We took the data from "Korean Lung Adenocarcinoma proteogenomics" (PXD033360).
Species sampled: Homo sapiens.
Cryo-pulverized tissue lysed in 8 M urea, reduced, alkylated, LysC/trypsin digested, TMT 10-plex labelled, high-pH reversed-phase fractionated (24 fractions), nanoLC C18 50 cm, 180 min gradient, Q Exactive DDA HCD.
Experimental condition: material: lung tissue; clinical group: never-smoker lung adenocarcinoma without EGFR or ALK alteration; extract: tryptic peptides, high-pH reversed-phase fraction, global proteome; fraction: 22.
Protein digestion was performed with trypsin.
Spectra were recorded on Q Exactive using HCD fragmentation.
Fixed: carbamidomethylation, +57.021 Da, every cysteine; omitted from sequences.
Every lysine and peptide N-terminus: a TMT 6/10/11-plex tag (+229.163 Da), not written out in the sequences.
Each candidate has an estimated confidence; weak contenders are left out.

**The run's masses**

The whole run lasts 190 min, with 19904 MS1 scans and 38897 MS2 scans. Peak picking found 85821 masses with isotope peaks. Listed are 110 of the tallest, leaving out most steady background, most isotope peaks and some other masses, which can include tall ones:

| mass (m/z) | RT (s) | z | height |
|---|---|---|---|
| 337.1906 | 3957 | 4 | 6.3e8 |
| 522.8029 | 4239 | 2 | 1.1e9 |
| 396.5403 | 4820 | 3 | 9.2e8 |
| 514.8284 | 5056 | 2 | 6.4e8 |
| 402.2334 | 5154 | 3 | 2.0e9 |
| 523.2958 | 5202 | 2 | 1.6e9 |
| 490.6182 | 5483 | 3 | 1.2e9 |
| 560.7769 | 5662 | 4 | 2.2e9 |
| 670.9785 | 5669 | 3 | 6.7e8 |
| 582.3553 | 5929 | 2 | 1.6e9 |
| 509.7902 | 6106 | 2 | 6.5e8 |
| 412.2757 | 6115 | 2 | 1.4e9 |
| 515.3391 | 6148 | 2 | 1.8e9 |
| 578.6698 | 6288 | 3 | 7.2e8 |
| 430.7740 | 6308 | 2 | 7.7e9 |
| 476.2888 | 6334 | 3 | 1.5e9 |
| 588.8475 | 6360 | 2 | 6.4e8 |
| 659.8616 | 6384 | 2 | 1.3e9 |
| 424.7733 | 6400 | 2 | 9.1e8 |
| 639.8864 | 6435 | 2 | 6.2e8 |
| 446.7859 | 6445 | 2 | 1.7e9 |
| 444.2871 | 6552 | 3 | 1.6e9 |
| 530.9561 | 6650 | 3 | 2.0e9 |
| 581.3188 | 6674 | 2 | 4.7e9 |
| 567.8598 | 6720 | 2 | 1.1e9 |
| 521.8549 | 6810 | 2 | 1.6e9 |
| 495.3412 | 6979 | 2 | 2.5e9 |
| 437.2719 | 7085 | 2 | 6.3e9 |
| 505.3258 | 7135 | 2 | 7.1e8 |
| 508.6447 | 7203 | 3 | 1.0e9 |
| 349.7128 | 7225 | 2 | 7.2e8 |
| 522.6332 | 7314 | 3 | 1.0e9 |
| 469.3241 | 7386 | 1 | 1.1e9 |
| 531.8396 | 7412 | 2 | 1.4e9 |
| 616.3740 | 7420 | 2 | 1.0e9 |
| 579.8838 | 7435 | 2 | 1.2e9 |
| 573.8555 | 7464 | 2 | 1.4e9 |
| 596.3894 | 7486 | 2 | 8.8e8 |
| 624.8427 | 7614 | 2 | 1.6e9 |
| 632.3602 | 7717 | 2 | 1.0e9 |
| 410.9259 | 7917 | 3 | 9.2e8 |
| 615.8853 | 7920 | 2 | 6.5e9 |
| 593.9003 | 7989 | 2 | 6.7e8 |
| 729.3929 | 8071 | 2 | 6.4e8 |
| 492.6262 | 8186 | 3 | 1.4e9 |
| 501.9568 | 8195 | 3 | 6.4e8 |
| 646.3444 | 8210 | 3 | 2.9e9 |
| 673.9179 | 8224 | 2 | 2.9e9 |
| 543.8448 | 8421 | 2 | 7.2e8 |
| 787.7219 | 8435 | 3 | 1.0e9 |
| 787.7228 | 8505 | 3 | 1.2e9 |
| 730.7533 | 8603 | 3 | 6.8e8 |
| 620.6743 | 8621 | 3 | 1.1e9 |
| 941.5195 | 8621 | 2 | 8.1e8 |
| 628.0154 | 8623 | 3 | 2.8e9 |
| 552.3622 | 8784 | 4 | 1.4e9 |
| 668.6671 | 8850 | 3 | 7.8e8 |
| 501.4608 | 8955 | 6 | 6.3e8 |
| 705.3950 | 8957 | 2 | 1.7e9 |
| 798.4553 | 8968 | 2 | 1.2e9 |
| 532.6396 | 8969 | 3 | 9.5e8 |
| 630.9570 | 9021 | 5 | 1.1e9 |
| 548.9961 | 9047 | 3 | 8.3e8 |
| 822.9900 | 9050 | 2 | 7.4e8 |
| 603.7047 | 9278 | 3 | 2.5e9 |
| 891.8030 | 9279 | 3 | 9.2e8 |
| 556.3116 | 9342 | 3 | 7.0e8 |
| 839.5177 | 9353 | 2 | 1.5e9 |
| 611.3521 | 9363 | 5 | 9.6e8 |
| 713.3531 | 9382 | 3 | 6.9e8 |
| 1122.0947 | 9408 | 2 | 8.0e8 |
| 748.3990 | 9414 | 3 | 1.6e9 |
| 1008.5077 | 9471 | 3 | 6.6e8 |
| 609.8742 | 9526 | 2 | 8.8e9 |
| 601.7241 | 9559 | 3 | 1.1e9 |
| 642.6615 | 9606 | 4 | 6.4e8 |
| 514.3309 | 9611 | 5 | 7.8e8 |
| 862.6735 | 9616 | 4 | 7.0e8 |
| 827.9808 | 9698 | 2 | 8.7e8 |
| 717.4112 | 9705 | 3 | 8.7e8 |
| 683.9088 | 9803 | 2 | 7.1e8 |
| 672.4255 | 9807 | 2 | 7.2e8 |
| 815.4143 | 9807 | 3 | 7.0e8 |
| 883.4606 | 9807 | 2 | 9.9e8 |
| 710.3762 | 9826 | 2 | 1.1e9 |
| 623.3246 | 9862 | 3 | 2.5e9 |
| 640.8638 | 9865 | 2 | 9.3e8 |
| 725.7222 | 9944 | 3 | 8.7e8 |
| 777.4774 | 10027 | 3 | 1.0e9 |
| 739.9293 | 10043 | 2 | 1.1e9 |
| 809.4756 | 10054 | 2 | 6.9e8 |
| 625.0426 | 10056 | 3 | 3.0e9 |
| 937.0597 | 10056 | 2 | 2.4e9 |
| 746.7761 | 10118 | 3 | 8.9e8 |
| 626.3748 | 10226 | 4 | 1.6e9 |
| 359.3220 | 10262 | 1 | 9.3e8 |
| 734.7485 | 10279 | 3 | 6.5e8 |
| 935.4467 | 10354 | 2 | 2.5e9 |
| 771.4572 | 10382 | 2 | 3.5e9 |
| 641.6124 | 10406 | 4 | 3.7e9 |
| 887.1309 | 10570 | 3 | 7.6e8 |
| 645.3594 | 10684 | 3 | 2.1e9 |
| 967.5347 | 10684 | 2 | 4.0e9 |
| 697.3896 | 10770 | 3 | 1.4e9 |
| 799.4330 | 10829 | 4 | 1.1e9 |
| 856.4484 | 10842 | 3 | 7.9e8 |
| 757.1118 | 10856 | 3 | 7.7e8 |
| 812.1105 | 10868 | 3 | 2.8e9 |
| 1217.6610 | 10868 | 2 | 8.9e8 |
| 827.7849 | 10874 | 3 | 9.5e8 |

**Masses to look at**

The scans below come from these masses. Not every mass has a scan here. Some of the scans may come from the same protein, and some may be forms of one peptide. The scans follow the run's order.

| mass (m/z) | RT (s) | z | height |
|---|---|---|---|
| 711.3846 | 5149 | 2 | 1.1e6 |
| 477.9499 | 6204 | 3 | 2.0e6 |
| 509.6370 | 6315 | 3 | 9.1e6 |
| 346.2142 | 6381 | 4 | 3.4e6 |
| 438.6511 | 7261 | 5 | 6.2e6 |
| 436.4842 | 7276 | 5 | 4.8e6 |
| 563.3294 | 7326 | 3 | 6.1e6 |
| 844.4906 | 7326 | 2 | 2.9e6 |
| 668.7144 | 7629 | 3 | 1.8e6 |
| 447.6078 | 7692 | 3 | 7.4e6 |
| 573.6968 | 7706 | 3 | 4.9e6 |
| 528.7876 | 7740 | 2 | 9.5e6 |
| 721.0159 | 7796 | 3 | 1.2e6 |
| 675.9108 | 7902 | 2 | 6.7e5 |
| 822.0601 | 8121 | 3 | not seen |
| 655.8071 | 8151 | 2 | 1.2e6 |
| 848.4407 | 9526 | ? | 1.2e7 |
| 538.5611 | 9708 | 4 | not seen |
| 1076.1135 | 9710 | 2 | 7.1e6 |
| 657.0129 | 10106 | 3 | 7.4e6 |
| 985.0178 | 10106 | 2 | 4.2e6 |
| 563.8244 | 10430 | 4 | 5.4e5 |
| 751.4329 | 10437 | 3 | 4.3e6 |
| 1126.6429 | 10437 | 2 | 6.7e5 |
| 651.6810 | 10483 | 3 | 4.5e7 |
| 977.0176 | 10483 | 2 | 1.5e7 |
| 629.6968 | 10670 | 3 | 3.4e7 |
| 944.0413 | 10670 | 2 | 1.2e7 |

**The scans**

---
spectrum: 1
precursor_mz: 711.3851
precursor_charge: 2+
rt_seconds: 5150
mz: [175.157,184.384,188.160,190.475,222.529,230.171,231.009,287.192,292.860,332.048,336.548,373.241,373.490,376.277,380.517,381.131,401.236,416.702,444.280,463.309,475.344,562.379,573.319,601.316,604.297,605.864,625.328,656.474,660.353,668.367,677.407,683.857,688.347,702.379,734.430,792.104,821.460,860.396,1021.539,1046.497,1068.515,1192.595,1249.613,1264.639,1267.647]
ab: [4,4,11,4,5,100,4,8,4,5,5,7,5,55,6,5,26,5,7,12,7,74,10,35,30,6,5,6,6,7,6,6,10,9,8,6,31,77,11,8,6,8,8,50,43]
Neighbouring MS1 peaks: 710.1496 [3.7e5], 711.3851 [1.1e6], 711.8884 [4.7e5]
Peak assignments: 230.171 is intact tag, 860.396 is b7, 562.379 is y3, 376.277 is y1, 601.316 is b4, 821.460 is y6, 401.236 is b2, 1021.539 is y8, 688.347 is b5, 573.319 is a4, 702.379 is p-H2O^2, 734.430 is y5, 1046.497 is b9, 287.192 is b1, 475.344 is y2, 444.280 is a3, 373.241 is a2, 660.353 is a5, 677.407 is y4
Plausible peptides: {"GNAESGDSVK": "high"}

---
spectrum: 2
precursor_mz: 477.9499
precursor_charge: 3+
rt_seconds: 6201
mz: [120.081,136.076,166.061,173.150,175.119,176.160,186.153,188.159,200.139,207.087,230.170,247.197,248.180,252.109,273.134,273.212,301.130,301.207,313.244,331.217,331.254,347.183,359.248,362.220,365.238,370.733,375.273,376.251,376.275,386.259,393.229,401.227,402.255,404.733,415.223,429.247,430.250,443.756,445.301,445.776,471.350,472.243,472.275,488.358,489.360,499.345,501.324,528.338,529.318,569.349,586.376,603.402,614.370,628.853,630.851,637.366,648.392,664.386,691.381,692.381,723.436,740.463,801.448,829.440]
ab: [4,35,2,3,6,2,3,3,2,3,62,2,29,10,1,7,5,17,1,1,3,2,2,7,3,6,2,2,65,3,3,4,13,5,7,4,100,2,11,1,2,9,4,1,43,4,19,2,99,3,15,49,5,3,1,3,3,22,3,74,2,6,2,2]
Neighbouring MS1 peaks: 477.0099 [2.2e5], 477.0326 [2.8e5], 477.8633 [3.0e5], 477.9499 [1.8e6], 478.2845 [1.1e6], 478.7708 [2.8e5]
Peak assignments: 430.250 is b2, 529.318 is b3, 692.381 is b4, 376.275 is y1, 230.170 is intact tag, 603.402 is y3, 489.360 is y2, 136.076 is Imm-Y, 664.386 is a4, 501.324 is a3, 301.207 is b1, 586.376 is y3-NH3, 402.255 is a2, 252.109 is internal-HN, 472.243 is b6^2, 362.220 is y4-NH3^2, 415.223 is b5^2, 273.212 is a1, 740.463 is y4, 370.733 is y4^2, 301.130 is internal-YH, 472.275 is p-NH3^3, 801.448 is a5, 829.440 is b5, 443.756 is y5-NH3^2, 723.436 is y4-NH3, 471.350 is y2-H2O, 359.248 is y1-NH3, 273.134 is internal-YH-CO
Plausible peptides: {"AEVYHNLK": "high"}

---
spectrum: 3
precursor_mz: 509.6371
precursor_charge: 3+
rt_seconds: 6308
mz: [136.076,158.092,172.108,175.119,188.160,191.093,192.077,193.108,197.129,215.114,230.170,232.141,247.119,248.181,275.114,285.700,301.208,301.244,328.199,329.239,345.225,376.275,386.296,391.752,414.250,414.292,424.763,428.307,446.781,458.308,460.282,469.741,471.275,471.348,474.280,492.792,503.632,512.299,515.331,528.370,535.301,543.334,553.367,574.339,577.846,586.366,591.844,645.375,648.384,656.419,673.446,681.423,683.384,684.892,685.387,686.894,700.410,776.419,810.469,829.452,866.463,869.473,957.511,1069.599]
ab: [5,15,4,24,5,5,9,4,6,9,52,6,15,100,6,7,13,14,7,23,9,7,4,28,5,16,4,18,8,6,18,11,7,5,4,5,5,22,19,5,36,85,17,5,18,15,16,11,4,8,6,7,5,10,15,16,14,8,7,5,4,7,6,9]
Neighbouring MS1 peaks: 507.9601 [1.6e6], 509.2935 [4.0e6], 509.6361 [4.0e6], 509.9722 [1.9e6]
Peak assignments: 230.170 is intact tag, 535.301 is b8^2, 175.119 is y1, 515.331 is y5, 553.367 is b3-NH3, 591.844 is b9^2, 414.292 is b2, 158.092 is y1-NH3, 586.366 is y6, 700.410 is y7, 301.208 is b1, 345.225 is y3, 1069.599 is b8, 215.114 is y2-NH3, 285.700 is b3^2, 681.423 is b4-NH3, 810.469 is b5-NH3, 328.199 is y3-NH3, 471.275 is b6^2, 957.511 is y9, 232.141 is y2, 458.308 is y4, 414.250 is b5^2, 829.452 is y8, 503.632 is p-H2O^3, 683.384 is y7-NH3, 648.384 is b10^2, 386.296 is a2
Plausible peptides: {"ALRQENAGLLGR": "high"}

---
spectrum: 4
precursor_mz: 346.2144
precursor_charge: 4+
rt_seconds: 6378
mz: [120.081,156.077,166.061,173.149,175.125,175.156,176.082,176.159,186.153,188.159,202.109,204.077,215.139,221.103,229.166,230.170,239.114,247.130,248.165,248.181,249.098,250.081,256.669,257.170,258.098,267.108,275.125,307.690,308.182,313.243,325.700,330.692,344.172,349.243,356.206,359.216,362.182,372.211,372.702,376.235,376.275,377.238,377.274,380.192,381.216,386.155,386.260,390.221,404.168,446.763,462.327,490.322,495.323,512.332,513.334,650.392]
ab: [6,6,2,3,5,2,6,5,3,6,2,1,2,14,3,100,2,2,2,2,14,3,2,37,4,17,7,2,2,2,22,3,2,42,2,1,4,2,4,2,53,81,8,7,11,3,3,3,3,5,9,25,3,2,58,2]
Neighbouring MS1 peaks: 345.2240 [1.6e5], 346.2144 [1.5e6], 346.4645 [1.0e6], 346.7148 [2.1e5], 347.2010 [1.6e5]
Peak assignments: 230.170 is intact tag, 377.238 is b1, 513.334 is y2, 376.275 is y1, 349.243 is a1, 257.170 is y2^2, 490.322 is b2, 325.700 is y3^2, 267.108 is internal-EH, 249.098 is internal-EH-H2O, 381.216 is y4-H2O^2, 462.327 is a2, 380.192 is internal-LEH, 275.125 is internal-HH, 120.081 is Imm-F, 446.763 is y5^2, 362.182 is internal-LEH-H2O, 386.155 is internal-EHH-H2O, 404.168 is internal-EHH, 495.323 is y2-H2O, 390.221 is y4^2, 247.130 is internal-HH-CO, 650.392 is y3, 239.114 is internal-EH-CO
Plausible peptides: {"FLLEHHK": "high"}

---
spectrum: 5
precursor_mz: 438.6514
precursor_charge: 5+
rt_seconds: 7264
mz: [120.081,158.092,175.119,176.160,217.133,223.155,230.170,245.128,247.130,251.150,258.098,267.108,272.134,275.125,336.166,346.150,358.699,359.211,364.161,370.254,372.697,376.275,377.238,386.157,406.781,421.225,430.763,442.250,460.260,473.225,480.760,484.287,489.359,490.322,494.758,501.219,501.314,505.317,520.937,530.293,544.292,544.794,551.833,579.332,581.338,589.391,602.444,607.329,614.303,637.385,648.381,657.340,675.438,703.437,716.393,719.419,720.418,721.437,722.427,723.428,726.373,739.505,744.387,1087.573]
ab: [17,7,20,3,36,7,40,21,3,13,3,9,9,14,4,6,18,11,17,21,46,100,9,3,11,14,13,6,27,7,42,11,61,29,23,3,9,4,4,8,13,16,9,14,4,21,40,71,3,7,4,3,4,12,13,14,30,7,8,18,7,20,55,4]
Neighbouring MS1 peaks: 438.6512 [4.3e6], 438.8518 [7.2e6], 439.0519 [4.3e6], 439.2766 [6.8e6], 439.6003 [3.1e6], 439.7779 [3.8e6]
Peak assignments: 376.275 is y1, 607.329 is b3, 489.359 is y2, 744.387 is b4, 372.697 is b4^2, 602.444 is y3, 230.170 is intact tag, 217.133 is internal-PF-CO, 460.260 is b2, 494.758 is b6^2, 370.254 is y4^2, 245.128 is internal-PF, 739.505 is y4, 723.428 is y10^2, 364.161 is internal-PEH, 120.081 is Imm-F, 544.794 is b7^2 M+1, 579.332 is a3, 421.225 is b5^2, 275.125 is internal-HH, 544.292 is b7^2, 251.150 is internal-HL, 716.393 is a4, 359.211 is b1, 551.833 is y7^2, 267.108 is internal-EH, 223.155 is internal-HL-CO, 726.373 is b4-H2O, 346.150 is internal-PEH-H2O, 442.250 is b2-H2O, 1087.573 is b7, 247.130 is internal-HH-CO, 614.303 is internal-PEHHL, 657.340 is b9^2, 501.219 is internal-PEHH
Plausible peptides: {"ETFHPFVPEHHLIK": "high"}

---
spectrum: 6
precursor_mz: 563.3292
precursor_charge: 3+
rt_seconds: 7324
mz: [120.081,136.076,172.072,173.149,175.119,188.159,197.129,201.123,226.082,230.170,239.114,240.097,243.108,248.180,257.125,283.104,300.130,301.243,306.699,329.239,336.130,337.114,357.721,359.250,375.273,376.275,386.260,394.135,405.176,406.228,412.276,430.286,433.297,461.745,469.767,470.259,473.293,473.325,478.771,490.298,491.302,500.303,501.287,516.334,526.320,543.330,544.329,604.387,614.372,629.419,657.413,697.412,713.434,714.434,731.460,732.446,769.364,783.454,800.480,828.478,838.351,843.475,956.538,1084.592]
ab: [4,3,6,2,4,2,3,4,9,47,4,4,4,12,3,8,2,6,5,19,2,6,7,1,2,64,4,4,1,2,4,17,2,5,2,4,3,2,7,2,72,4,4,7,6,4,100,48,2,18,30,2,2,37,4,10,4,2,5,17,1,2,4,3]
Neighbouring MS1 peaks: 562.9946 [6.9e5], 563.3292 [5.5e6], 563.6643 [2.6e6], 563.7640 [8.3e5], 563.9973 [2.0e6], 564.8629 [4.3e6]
Peak assignments: 544.329 is b3, 491.302 is y2, 376.275 is y1, 604.387 is y3, 230.170 is intact tag, 714.434 is b5, 657.413 is b4, 329.239 is b1, 629.419 is a4, 430.286 is b2, 828.478 is b6, 732.446 is y4, 478.771 is y6-H2O^2, 357.721 is y4-H2O^2, 516.334 is a3, 526.320 is b3-H2O, 301.243 is a1, 172.072 is internal-GN, 800.480 is a6, 956.538 is b7, 412.276 is b2-H2O, 243.108 is internal-NQ, 1084.592 is b8, 473.293 is y2-H2O, 257.125 is internal-QQ, 843.475 is y5-NH3, 697.412 is b5-NH3, 300.130 is internal-GNQ, 359.250 is y1-NH3
Plausible peptides: {"VTNIGNQQIDK": "high"}

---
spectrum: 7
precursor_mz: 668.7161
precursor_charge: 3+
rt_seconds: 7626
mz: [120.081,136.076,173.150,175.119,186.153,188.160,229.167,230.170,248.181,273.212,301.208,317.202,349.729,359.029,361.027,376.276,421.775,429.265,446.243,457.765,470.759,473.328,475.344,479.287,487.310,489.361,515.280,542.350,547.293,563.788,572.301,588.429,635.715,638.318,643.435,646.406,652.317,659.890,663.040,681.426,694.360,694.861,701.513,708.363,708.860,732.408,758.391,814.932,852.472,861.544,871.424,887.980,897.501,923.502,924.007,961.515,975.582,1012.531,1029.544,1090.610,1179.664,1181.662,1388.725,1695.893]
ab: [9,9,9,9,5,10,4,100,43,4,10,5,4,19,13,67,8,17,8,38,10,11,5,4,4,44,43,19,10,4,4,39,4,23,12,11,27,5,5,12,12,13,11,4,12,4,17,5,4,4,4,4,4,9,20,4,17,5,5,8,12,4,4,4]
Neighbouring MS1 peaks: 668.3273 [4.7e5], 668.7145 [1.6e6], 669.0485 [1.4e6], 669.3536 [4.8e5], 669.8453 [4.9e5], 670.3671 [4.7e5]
Peak assignments: 230.170 is intact tag, 376.276 is y1, 489.361 is y2, 515.280 is b8^2, 588.429 is y3, 457.765 is b7^2, 652.317 is b10^2, 542.350 is b4, 758.391 is b12^2, 429.265 is b3, 975.582 is y6, 708.860 is b11^2, 681.426 is b5-NH3, 701.513 is y4, 301.208 is b1, 1090.610 is y7, 814.932 is b13^2, 663.040 is p-NH3^3, 1029.544 is b8, 1012.531 is b8-NH3, 861.544 is y5, 572.301 is b9^2, 273.212 is a1, 349.729 is b5^2, 852.472 is y13^2, 897.501 is b7-NH3, 563.788 is b9-NH3^2
Plausible peptides: {"AGAIRTDDNCIVLK": "high"}

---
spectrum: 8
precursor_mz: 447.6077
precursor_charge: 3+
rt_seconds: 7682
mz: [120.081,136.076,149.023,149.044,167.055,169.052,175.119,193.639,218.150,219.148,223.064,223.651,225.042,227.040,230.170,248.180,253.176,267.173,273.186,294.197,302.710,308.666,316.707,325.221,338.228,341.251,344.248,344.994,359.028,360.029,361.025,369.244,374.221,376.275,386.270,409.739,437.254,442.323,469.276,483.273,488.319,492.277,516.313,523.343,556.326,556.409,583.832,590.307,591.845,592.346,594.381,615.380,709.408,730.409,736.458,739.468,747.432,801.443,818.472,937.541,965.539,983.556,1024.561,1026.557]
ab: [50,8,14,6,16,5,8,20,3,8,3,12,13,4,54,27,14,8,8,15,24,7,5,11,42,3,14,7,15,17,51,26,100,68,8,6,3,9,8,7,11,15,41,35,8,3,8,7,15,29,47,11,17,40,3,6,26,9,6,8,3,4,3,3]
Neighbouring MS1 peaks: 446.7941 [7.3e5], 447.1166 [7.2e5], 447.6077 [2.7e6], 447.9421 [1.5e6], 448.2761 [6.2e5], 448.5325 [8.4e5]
Peak assignments: 374.221 is b4^2, 376.275 is y1, 230.170 is intact tag, 120.081 is Imm-F, 594.381 is y3, 516.313 is b2-NH3, 730.409 is b4-NH3, 523.343 is y2, 747.432 is b4, 193.639 is b1^2, 709.408 is y4, 615.380 is b3-NH3, 801.443 is b5-NH3, 937.541 is y6-H2O, 267.173 is b2^2, 386.270 is b1, 483.273 is b6^2, 818.472 is b5, 409.739 is b5^2, 316.707 is b3^2, 965.539 is b6
Plausible peptides: {"RFVDAFK": "high"}

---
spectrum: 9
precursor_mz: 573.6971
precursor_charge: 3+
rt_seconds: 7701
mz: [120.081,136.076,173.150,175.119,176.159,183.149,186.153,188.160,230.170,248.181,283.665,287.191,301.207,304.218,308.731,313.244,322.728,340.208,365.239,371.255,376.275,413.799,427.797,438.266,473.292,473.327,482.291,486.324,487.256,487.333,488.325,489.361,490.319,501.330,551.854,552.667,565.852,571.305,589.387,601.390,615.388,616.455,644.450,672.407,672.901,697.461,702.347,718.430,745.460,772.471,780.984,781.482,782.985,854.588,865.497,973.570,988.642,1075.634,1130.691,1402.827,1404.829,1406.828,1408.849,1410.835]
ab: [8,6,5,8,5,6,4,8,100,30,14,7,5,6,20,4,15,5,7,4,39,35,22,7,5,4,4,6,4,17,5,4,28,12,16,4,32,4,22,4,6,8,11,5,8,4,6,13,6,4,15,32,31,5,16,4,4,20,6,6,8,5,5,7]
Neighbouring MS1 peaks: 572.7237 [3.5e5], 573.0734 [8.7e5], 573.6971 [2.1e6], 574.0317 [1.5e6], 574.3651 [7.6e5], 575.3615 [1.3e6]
Peak assignments: 230.170 is intact tag, 376.275 is y1, 565.852 is b6^2, 490.319 is y2, 427.797 is b4^2, 589.387 is y3, 1075.634 is y7, 865.497 is y5, 322.728 is b2^2, 718.430 is y4, 501.330 is b5^2, 644.450 is b2, 616.455 is a2, 120.081 is Imm-F, 287.191 is b1, 1130.691 is b6, 615.388 is b7^2, 473.292 is y2-NH3, 854.588 is b4, 672.407 is b8^2, 487.256 is internal-PIFE, 371.255 is b3^2
Plausible peptides: {"GKPIFEVNK": "high"}

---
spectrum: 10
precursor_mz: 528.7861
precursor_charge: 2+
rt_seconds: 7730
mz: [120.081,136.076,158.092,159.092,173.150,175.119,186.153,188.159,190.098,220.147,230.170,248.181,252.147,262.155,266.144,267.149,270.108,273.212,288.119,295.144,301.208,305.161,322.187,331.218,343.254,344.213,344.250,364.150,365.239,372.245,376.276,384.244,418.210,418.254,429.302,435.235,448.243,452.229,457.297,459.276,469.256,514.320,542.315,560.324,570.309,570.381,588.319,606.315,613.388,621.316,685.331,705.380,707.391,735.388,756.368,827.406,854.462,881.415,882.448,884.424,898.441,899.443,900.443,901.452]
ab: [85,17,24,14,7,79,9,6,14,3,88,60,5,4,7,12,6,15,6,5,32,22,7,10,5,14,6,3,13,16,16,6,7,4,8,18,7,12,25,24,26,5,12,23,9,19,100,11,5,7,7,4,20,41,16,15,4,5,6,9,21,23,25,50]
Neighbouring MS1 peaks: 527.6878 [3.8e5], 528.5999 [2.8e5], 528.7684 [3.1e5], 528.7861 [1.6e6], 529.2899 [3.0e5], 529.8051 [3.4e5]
Peak assignments: 588.319 is b4, 230.170 is intact tag, 120.081 is Imm-F, 175.119 is y1, 735.388 is b5, 301.208 is b1, 469.256 is y3, 459.276 is b3, 158.092 is y1-NH3, 560.324 is a4, 305.161 is y2-NH3, 707.391 is a5, 372.245 is b2, 756.368 is y6, 273.212 is a1, 267.149 is internal-FF-CO, 452.229 is y3-NH3, 570.309 is b4-H2O, 685.331 is y5, 322.187 is y2, 270.108 is internal-ASE-H2O, 344.250 is a2, 882.448 is b6, 288.119 is internal-ASE, 295.144 is internal-FF, 854.462 is a6, 364.150 is internal-SEF
Plausible peptides: {"AASEFFR": "high"}

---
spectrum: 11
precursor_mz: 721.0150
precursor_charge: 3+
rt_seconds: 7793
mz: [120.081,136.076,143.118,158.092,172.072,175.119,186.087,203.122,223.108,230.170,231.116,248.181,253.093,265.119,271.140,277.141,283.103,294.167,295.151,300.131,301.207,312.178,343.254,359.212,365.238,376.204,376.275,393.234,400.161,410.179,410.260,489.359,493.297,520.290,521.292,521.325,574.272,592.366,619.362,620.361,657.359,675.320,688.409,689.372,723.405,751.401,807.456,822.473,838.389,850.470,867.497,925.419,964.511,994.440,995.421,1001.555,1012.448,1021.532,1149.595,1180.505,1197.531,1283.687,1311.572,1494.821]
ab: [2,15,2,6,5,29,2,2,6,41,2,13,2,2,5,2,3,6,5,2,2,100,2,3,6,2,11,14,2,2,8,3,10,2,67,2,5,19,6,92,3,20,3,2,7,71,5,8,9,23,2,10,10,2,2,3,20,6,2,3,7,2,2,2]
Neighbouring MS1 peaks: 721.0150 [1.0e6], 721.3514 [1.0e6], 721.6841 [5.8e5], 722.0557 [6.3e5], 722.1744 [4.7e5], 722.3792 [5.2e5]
Peak assignments: 312.178 is y2, 620.361 is b3, 751.401 is b4, 521.292 is b2, 230.170 is intact tag, 175.119 is y1, 850.470 is b5, 1012.448 is y8, 675.320 is y5, 592.366 is a3, 136.076 is Imm-Y, 393.234 is b1, 925.419 is y7, 493.297 is a2, 964.511 is b6, 838.389 is y6, 822.473 is a5, 1197.531 is y10, 723.405 is a4, 365.238 is a1, 294.167 is y2-H2O, 1021.532 is b7, 158.092 is y1-NH3, 172.072 is internal-NG, 271.140 is internal-VNG, 295.151 is y2-NH3, 574.272 is y4, 1180.505 is y10-NH3, 1311.572 is y11, 253.093 is internal-DH, 186.087 is internal-GQ, 994.440 is y8-H2O, 203.122 is internal-VM-CO, 231.116 is internal-VM, 120.081 is Imm-F, 1149.595 is b8, 995.421 is y8-NH3, 400.161 is internal-FDH, 410.179 is y3-NH3, 300.131 is internal-NGQ, 265.119 is internal-YT
Plausible peptides: {"YQVMVNGQSSYTFDHR": "high"}

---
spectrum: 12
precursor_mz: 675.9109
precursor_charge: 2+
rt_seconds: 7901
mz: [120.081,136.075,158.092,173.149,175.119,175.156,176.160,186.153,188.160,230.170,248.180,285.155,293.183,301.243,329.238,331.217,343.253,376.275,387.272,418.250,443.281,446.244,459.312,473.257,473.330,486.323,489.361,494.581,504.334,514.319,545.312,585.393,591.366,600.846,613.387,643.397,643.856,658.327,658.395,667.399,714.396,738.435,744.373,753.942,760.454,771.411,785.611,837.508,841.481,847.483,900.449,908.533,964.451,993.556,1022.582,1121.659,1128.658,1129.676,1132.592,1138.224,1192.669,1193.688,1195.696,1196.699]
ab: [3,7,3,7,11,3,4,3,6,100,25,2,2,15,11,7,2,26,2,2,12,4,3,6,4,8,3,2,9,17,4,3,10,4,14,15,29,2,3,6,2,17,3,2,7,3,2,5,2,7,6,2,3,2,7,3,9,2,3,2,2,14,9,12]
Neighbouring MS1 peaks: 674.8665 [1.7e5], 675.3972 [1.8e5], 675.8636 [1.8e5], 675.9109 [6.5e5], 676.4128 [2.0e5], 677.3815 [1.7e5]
Peak assignments: 230.170 is intact tag, 376.275 is y1, 514.319 is b3, 738.435 is y4, 301.243 is a1, 613.387 is b4, 443.281 is b2, 329.238 is b1, 591.366 is y3, 504.334 is y2, 486.323 is a3, 847.483 is b6, 1022.582 is y7, 760.454 is b5, 667.399 is p-NH3^2, 837.508 is y5, 120.081 is Imm-F, 585.393 is a4, 285.155 is internal-NAV, 908.533 is y6
Plausible peptides: {"VNAVFSQK": "high"}

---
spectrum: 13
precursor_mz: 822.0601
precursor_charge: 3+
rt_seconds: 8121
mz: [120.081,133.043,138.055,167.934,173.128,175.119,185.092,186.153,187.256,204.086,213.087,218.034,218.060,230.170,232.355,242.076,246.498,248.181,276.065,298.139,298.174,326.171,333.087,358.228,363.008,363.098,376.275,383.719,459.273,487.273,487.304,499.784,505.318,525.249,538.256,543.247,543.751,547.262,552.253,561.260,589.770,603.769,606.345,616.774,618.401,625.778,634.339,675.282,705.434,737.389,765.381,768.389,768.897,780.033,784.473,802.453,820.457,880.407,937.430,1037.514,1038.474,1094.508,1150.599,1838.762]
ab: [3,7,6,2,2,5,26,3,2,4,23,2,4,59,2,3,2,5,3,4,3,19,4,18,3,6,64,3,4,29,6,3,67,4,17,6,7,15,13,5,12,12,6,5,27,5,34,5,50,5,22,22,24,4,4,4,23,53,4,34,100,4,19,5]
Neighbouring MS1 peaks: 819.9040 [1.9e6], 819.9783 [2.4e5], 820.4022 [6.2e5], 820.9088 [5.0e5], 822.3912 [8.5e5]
Peak assignments: 505.318 is y2, 376.275 is y1, 230.170 is intact tag, 880.407 is b5, 705.434 is y4, 634.339 is b3, 1037.514 is y7, 487.273 is b2, 618.401 is y3, 820.457 is y5, 765.381 is b4, 1150.599 is y8, 358.228 is b1, 133.043 is Imm-C(cam), 606.345 is a3, 487.304 is y2-H2O, 363.098 is internal-CDS, 737.389 is a4, 937.430 is b6, 459.273 is a2, 333.087 is internal-GCD, 802.453 is y5-H2O, 218.060 is internal-GC, 276.065 is internal-CD, 120.081 is Imm-F
Plausible peptides: {"QEFMDGM[Oxidation]TELGCDSIEK": "fairly high"}

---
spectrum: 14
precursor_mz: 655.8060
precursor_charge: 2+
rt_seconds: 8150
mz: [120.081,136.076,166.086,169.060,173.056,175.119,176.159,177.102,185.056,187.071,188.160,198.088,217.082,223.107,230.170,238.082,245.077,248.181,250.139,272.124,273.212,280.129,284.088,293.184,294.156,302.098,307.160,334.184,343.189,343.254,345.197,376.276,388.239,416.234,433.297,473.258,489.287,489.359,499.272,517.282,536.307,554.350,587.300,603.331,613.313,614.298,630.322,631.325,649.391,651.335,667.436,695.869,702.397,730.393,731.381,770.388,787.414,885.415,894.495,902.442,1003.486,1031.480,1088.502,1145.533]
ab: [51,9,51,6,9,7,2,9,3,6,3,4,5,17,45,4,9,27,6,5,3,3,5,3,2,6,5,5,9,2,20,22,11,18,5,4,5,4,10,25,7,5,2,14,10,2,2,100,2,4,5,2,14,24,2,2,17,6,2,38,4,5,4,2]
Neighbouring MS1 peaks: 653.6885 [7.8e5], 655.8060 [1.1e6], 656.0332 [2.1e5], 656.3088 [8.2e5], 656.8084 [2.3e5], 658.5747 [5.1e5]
Peak assignments: 631.325 is b4, 166.086 is y1, 120.081 is Imm-F, 230.170 is intact tag, 902.442 is b7, 517.282 is b3, 730.393 is b5, 345.197 is b1, 416.234 is b2, 223.107 is y2, 787.414 is b6, 603.331 is a4, 702.397 is a5, 388.239 is a2, 499.272 is b3-H2O, 613.313 is b4-H2O, 245.077 is internal-DE, 173.056 is internal-GD, 187.071 is internal-EG, 169.060 is internal-EG-H2O, 302.098 is internal-GDE, 885.415 is b7-NH3, 489.287 is a3, 272.124 is internal-VGD, 1031.480 is b8, 217.082 is internal-DE-CO, 284.088 is internal-GDE-H2O, 1088.502 is b9, 1003.486 is a8, 280.129 is y3, 770.388 is b6-NH3, 1145.533 is b10, 614.298 is b4-NH3
Plausible peptides: {"DATNVGDEGGF": "high"}

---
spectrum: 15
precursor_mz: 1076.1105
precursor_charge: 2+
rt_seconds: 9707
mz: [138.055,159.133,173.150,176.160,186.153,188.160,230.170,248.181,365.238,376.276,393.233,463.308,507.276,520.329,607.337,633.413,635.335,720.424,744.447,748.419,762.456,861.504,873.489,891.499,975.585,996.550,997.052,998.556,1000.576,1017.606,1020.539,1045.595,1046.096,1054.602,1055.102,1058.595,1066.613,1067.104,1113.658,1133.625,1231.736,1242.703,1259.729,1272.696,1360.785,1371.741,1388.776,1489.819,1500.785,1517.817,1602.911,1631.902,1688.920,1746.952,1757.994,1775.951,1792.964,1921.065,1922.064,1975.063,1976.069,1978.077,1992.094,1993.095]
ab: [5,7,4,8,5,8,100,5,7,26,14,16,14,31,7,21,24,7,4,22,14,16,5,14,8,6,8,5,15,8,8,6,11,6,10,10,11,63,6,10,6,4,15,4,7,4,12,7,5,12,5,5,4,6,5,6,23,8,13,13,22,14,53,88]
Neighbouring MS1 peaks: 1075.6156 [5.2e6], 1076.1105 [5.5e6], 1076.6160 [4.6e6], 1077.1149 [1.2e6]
Peak assignments: 230.170 is intact tag, 1067.104 is p-NH3^2, 520.329 is y3, 376.276 is y1, 635.335 is b3, 748.419 is b4, 633.413 is y4, 463.308 is y2, 861.504 is b5, 1259.729 is b8, 1000.576 is b6-NH3, 891.499 is y6, 393.233 is b1, 507.276 is b2, 762.456 is y5, 1388.776 is b9, 1517.817 is b10, 1066.613 is p-H2O^2, 1133.625 is y8, 1020.539 is y7, 1017.606 is b6, 365.238 is a1, 720.424 is a4, 607.337 is a3, 1360.785 is a9, 1489.819 is a10, 1231.736 is a8, 1113.658 is b7-NH3, 1757.994 is y13, 873.489 is y6-H2O, 1500.785 is b10-NH3, 1371.741 is b9-NH3, 1242.703 is b8-NH3, 744.447 is y5-H2O, 1272.696 is y9-NH3
Plausible peptides: {"YNQLLRIEEELGSK at M+1": "high"}

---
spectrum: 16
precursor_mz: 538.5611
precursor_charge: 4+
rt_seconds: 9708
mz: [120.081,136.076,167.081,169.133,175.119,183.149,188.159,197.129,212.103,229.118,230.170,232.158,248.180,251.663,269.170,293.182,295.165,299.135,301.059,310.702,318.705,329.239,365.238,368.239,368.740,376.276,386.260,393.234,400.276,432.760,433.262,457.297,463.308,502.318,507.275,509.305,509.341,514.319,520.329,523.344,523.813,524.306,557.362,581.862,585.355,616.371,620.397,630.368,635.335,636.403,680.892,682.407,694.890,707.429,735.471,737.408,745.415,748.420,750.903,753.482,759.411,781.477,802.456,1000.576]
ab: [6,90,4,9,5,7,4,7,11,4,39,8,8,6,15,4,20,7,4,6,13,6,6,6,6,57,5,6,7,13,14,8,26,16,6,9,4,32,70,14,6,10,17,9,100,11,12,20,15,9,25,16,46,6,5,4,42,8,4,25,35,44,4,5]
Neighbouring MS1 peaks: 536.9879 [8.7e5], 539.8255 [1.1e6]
Peak assignments: 136.076 is Imm-Y, 520.329 is y3, 376.276 is y1, 694.890 is b9^2, 230.170 is intact tag, 759.411 is b10^2, 463.308 is y2, 630.368 is b8^2, 502.318 is y3-H2O, 635.335 is b3, 509.305 is b6^2, 748.420 is b4, 232.158 is y2^2, 251.663 is y3-H2O^2, 507.275 is b2, 365.238 is a1, 393.234 is b1, 1000.576 is b6-NH3, 750.903 is b10-NH3^2
Plausible peptides: {"YNQLLRIEEELGSK at M+1": "high"}

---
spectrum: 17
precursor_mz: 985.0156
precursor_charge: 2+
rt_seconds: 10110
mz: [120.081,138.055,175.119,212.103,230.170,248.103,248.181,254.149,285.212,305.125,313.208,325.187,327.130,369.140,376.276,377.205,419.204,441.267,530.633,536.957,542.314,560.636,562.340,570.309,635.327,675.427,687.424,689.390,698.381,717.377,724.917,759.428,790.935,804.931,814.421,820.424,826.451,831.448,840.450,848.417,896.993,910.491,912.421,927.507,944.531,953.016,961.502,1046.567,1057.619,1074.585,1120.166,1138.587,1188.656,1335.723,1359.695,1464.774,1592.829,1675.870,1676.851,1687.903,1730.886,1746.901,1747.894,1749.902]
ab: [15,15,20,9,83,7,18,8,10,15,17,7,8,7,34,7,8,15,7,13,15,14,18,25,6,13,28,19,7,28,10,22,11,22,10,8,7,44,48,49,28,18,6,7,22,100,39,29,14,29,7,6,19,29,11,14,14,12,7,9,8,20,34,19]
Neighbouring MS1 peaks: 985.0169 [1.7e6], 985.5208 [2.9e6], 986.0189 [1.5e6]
Peak assignments: 953.016 is p-CH4SO^2, 230.170 is intact tag, 848.417 is b5-CH4SO, 831.448 is y8, 961.502 is b6-CH4SO, 1074.585 is b7-CH4SO, 1335.723 is y12, 717.377 is b4-CH4SO, 570.309 is b3-CH4SO, 944.531 is y9, 175.119 is y1, 1188.656 is y11, 120.081 is Imm-F, 441.267 is b2-CH4SO, 1592.829 is y14, 1057.619 is y10, 1464.774 is y13, 814.421 is y8-NH3, 254.149 is internal-PVG, 419.204 is y3-NH3, 325.187 is internal-PVGA, 377.205 is b1, 927.507 is y9-NH3, 912.421 is b5, 1138.587 is b7, 635.327 is y6
Plausible peptides: {"M[Oxidation]QEFMILPVGAANFR": "high"}

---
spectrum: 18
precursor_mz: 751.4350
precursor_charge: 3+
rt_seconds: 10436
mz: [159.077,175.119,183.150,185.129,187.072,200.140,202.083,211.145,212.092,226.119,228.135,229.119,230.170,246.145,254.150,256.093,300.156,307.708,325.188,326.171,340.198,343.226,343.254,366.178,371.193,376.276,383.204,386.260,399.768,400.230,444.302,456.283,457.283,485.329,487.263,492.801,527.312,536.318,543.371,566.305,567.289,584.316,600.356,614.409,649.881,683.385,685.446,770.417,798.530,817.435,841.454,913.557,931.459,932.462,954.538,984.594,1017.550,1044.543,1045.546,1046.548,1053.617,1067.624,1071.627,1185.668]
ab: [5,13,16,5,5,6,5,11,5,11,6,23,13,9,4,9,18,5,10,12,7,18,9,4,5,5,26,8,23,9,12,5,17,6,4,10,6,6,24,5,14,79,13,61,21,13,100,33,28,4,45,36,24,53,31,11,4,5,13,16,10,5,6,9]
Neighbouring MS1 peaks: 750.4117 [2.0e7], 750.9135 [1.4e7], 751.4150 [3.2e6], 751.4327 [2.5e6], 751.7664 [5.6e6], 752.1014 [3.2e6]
Peak assignments: 685.446 is b5, 584.316 is y5, 614.409 is b4, 841.454 is y8, 913.557 is b7, 770.417 is y7, 954.538 is y9, 798.530 is b6, 383.204 is y3-NH3, 543.371 is b3, 229.119 is internal-LD, 300.156 is internal-ALD, 567.289 is y5-NH3, 230.170 is intact tag, 683.385 is y6, 175.119 is y1, 444.302 is b2, 984.594 is b8, 226.119 is internal-PQ, 1053.617 is b9-H2O, 400.230 is y3, 343.254 is b1, 1185.668 is b10, 1071.627 is b9, 228.135 is internal-NL, 200.140 is internal-NL-CO, 566.305 is y5-H2O, 159.077 is internal-AS, 202.083 is internal-SN, 185.129 is internal-AL, 1067.624 is y10, 187.072 is internal-DA, 371.193 is internal-AALD, 487.263 is y4
Plausible peptides: {"ITVAALDASNLLASVPSPQR": "high"}

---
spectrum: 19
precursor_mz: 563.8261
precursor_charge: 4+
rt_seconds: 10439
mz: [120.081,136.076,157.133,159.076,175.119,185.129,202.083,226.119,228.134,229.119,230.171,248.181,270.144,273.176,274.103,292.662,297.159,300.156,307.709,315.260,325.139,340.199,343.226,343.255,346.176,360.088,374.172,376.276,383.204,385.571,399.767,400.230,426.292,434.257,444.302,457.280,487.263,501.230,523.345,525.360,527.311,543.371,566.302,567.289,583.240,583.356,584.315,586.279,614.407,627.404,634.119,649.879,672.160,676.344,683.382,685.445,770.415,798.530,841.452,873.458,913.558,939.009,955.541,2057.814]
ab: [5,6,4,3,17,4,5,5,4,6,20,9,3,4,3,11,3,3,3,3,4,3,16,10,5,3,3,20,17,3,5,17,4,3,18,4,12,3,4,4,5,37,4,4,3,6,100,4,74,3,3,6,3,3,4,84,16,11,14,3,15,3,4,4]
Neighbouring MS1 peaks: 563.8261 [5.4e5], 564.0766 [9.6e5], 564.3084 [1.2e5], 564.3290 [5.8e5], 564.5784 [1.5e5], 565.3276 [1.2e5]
Same neutral mass as scan 18, at another charge and at about the same time. Recurring here: scan 18's b7, y1, y3, y4, y5, y6, y7 and y8.
Peak assignments: 584.315 is y5, 685.445 is b5, 614.407 is b4, 543.371 is b3, 230.171 is intact tag, 444.302 is b2, 400.230 is y3, 175.119 is y1, 383.204 is y3-NH3, 770.415 is y7, 913.558 is b7, 841.452 is y8, 487.263 is y4, 798.530 is b6, 292.662 is y5^2, 343.255 is b1, 229.119 is internal-LD, 202.083 is internal-SN, 226.119 is internal-PQ, 683.382 is y6, 567.289 is y5-NH3, 566.302 is y5-H2O, 157.133 is internal-AL-CO, 185.129 is internal-AL, 228.134 is internal-NL, 525.360 is b3-H2O, 426.292 is b2-H2O, 300.156 is internal-ALD, 159.076 is internal-AS, 315.260 is a1, 274.103 is internal-DAS
Plausible peptides: {"ITVAALDASNLLASVPSPQR": "high"}

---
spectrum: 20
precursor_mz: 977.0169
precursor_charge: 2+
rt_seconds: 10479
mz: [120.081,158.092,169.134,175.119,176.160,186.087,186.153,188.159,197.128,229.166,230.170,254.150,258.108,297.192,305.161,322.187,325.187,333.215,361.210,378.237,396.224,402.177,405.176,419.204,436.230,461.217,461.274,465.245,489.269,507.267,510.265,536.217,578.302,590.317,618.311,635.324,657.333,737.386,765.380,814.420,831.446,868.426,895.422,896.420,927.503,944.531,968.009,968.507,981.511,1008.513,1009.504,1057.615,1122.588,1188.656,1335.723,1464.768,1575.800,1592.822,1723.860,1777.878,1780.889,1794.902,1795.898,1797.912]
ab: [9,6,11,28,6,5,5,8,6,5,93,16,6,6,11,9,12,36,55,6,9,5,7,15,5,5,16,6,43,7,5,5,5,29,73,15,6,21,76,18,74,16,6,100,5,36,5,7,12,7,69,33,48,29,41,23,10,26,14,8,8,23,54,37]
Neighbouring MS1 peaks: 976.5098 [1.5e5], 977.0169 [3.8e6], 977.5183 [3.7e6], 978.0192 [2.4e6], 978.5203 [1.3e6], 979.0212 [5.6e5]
Compared with scan 17, the neutral mass is about 16.00 Da lighter. Recurring here: that scan's y6, y8, y9, y10, y11, y12, y13 and y14. Moved by the same mass: that scan's b1 to 361.210, b5 to 896.420, b7 to 1122.588.
Peak assignments: 896.420 is b5, 230.170 is intact tag, 765.380 is b4, 831.446 is y8, 618.311 is b3, 1009.504 is b6, 361.210 is b1, 1122.588 is b7, 489.269 is b2, 1335.723 is y12, 944.531 is y9, 333.215 is a1, 1057.615 is y10, 590.317 is a3, 1188.656 is y11, 175.119 is y1, 1592.822 is y14, 1464.768 is y13, 737.386 is a4, 814.420 is y8-NH3, 461.274 is a2, 254.150 is internal-PVG, 868.426 is a5, 419.204 is y3-NH3, 635.324 is y6, 981.511 is a6, 325.187 is internal-PVGA, 305.161 is y2-NH3, 169.134 is internal-PV-CO, 1575.800 is y14-NH3, 396.224 is internal-PVGAA, 120.081 is Imm-F, 322.187 is y2, 968.507 is p-NH3^2, 405.176 is internal-QEF, 507.267 is y4, 158.092 is y1-NH3, 258.108 is internal-QE, 197.128 is internal-PV, 186.087 is internal-AN, 968.009 is p-H2O^2, 510.265 is internal-PVGAAN, 436.230 is y3, 578.302 is y5, 927.503 is y9-NH3, 536.217 is internal-QEFM
Plausible peptides: {"MQEFMILPVGAANFR": "high"}

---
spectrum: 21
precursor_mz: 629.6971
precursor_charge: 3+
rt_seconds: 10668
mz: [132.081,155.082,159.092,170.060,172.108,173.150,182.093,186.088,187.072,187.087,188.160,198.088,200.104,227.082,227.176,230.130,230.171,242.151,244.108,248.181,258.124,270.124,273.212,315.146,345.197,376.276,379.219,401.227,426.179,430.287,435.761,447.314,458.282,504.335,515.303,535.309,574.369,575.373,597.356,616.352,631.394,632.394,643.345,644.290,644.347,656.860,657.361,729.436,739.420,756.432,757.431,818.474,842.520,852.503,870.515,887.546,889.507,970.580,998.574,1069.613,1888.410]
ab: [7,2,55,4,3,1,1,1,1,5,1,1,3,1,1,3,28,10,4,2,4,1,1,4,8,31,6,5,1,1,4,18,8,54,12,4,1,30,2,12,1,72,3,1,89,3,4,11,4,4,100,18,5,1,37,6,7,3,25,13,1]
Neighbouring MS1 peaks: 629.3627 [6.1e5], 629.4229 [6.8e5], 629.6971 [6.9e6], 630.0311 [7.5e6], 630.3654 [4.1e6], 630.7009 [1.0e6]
Peak assignments: 757.431 is b5, 644.347 is b4, 632.394 is y5, 159.092 is Imm-W, 504.335 is y3, 870.515 is b6, 376.276 is y1, 575.373 is y4, 230.171 is intact tag, 998.574 is b7, 447.314 is y2, 818.474 is y6, 1069.613 is b8, 515.303 is b3, 616.352 is a4, 729.436 is a5, 242.151 is internal-LQ, 345.197 is b1, 458.282 is b2, 889.507 is y7, 842.520 is a6, 401.227 is y6-NH3^2, 315.146 is internal-AWG, 739.420 is b5-H2O, 244.108 is internal-WG, 258.124 is internal-AW, 970.580 is a7, 230.130 is internal-AW-CO, 172.108 is internal-QA-CO, 200.104 is internal-QA, 852.503 is b6-H2O, 227.176 is internal-LL, 430.287 is a2, 186.088 is internal-GAG, 187.072 is internal-GE
Plausible peptides: {"DLGELLQAWGAGAK": "high"}

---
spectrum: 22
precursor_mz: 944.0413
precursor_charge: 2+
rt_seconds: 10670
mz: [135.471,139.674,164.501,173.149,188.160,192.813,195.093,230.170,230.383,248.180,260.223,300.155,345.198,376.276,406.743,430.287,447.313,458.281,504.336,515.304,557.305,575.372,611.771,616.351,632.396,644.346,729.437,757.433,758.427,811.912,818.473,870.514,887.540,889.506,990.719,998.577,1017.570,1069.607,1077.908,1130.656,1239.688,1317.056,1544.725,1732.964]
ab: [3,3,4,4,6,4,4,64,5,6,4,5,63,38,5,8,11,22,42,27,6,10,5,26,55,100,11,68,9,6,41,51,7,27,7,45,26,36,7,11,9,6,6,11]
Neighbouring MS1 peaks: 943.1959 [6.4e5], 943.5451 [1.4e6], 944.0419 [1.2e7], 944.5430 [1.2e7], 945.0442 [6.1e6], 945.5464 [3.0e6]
The same neutral mass as scan 21, at another charge and at about the same time. Recurring here: scan 21's b8, y1, y2, y3, y4, y5, y6 and y7.
Peak assignments: 644.346 is b4, 757.433 is b5, 230.170 is intact tag, 345.198 is b1, 632.396 is y5, 870.514 is b6, 998.577 is b7, 504.336 is y3, 818.473 is y6, 376.276 is y1, 1069.607 is b8, 515.304 is b3, 889.506 is y7, 616.351 is a4, 1017.570 is y8, 458.281 is b2, 729.437 is a5, 447.313 is y2, 1130.656 is y9, 575.372 is y4, 430.287 is a2, 300.155 is internal-LGE
Plausible peptides: {"DLGELLQAWGAGAK": "high"}

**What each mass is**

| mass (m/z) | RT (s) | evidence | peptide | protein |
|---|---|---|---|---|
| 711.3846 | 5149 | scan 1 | GNAESGDSVK | SCAF4 |
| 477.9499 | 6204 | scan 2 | AEVYHNLK | ENO1 |
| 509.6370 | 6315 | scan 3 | ALRQENAGLLGR | CCDC22 |
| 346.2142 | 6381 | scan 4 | FLLEHHK | DCUN1D1 |
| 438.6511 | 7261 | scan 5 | ETFHPFVPEHHLIK | C1GALT1 |
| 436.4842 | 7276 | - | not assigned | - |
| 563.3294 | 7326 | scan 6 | VTNIGNQQIDK | SCYL2 |
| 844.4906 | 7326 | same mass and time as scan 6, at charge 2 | VTNIGNQQIDK | SCYL2 |
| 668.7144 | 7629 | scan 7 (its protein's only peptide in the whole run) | AGAIRTDDNCIVLK | ARMC8 (rests on one peptide) |
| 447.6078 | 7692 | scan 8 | RFVDAFK | C1GALT1 |
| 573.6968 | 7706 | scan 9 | GKPIFEVNK | SCYL2 |
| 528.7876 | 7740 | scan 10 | AASEFFR | ENO1 |
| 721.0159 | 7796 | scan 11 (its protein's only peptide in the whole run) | YQVMVNGQSSYTFDHR | CLC (rests on one peptide) |
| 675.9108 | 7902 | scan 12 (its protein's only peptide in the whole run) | VNAVFSQK | MDFIC (rests on one peptide) |
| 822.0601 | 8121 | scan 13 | QEFMDGM[Oxidation]TELGCDSIEK | DCUN1D1 |
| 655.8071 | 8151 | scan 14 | DATNVGDEGGF | ENO1 (or a close relative) |
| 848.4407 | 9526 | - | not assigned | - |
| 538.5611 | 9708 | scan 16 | YNQLLRIEEELGSK at M+1 | ENO1 |
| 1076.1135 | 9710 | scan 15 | YNQLLRIEEELGSK at M+1 | ENO1 |
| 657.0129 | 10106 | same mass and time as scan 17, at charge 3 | M[Oxidation]QEFMILPVGAANFR | ENO1 |
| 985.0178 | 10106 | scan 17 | M[Oxidation]QEFMILPVGAANFR | ENO1 |
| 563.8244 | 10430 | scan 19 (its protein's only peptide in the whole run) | ITVAALDASNLLASVPSPQR | CSPG4 (rests on one peptide) |
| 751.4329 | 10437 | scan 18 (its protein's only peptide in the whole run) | ITVAALDASNLLASVPSPQR | CSPG4 (rests on one peptide) |
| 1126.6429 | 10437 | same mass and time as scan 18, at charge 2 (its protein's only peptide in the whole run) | ITVAALDASNLLASVPSPQR | CSPG4 (rests on one peptide) |
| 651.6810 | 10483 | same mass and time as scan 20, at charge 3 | MQEFMILPVGAANFR | ENO1 |
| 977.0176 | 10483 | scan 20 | MQEFMILPVGAANFR | ENO1 |
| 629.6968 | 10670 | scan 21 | DLGELLQAWGAGAK | CCDC22 |
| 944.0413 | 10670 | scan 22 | DLGELLQAWGAGAK | CCDC22 |

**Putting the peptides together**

- Scans 2, 10, 14, 15, 16, 17 and 20: 5 peptides of Alpha-enolase (ENO1, P06733). These scans cover residues 165-179, 186-193, 203-213, 247-253 and 407-420 of its 434 residues. 1 of the peptides could also come from a close relative.
- Scans 3, 21 and 22: 2 peptides of Coiled-coil domain-containing protein 22 (CCDC22, O60826). These scans cover residues 271-284 and 612-623 of its 627 residues.
- Scans 4 and 13: 2 peptides of DCN1-like protein 1 (DCUN1D1, Q96GG9). These scans cover residues 120-136 and 199-205 of its 259 residues.
- Scans 5 and 8: 2 peptides of Glycoprotein-N-acetylgalactosamine 3-beta-galactosyltransferase 1 (C1GALT1, Q9NS00). These scans cover residues 222-228 and 264-277 of its 363 residues.
- Scans 6 and 9: 2 peptides of SCY1-like protein 2 (SCYL2, Q6P3W7). These scans cover residues 263-271 and 637-647 of its 929 residues.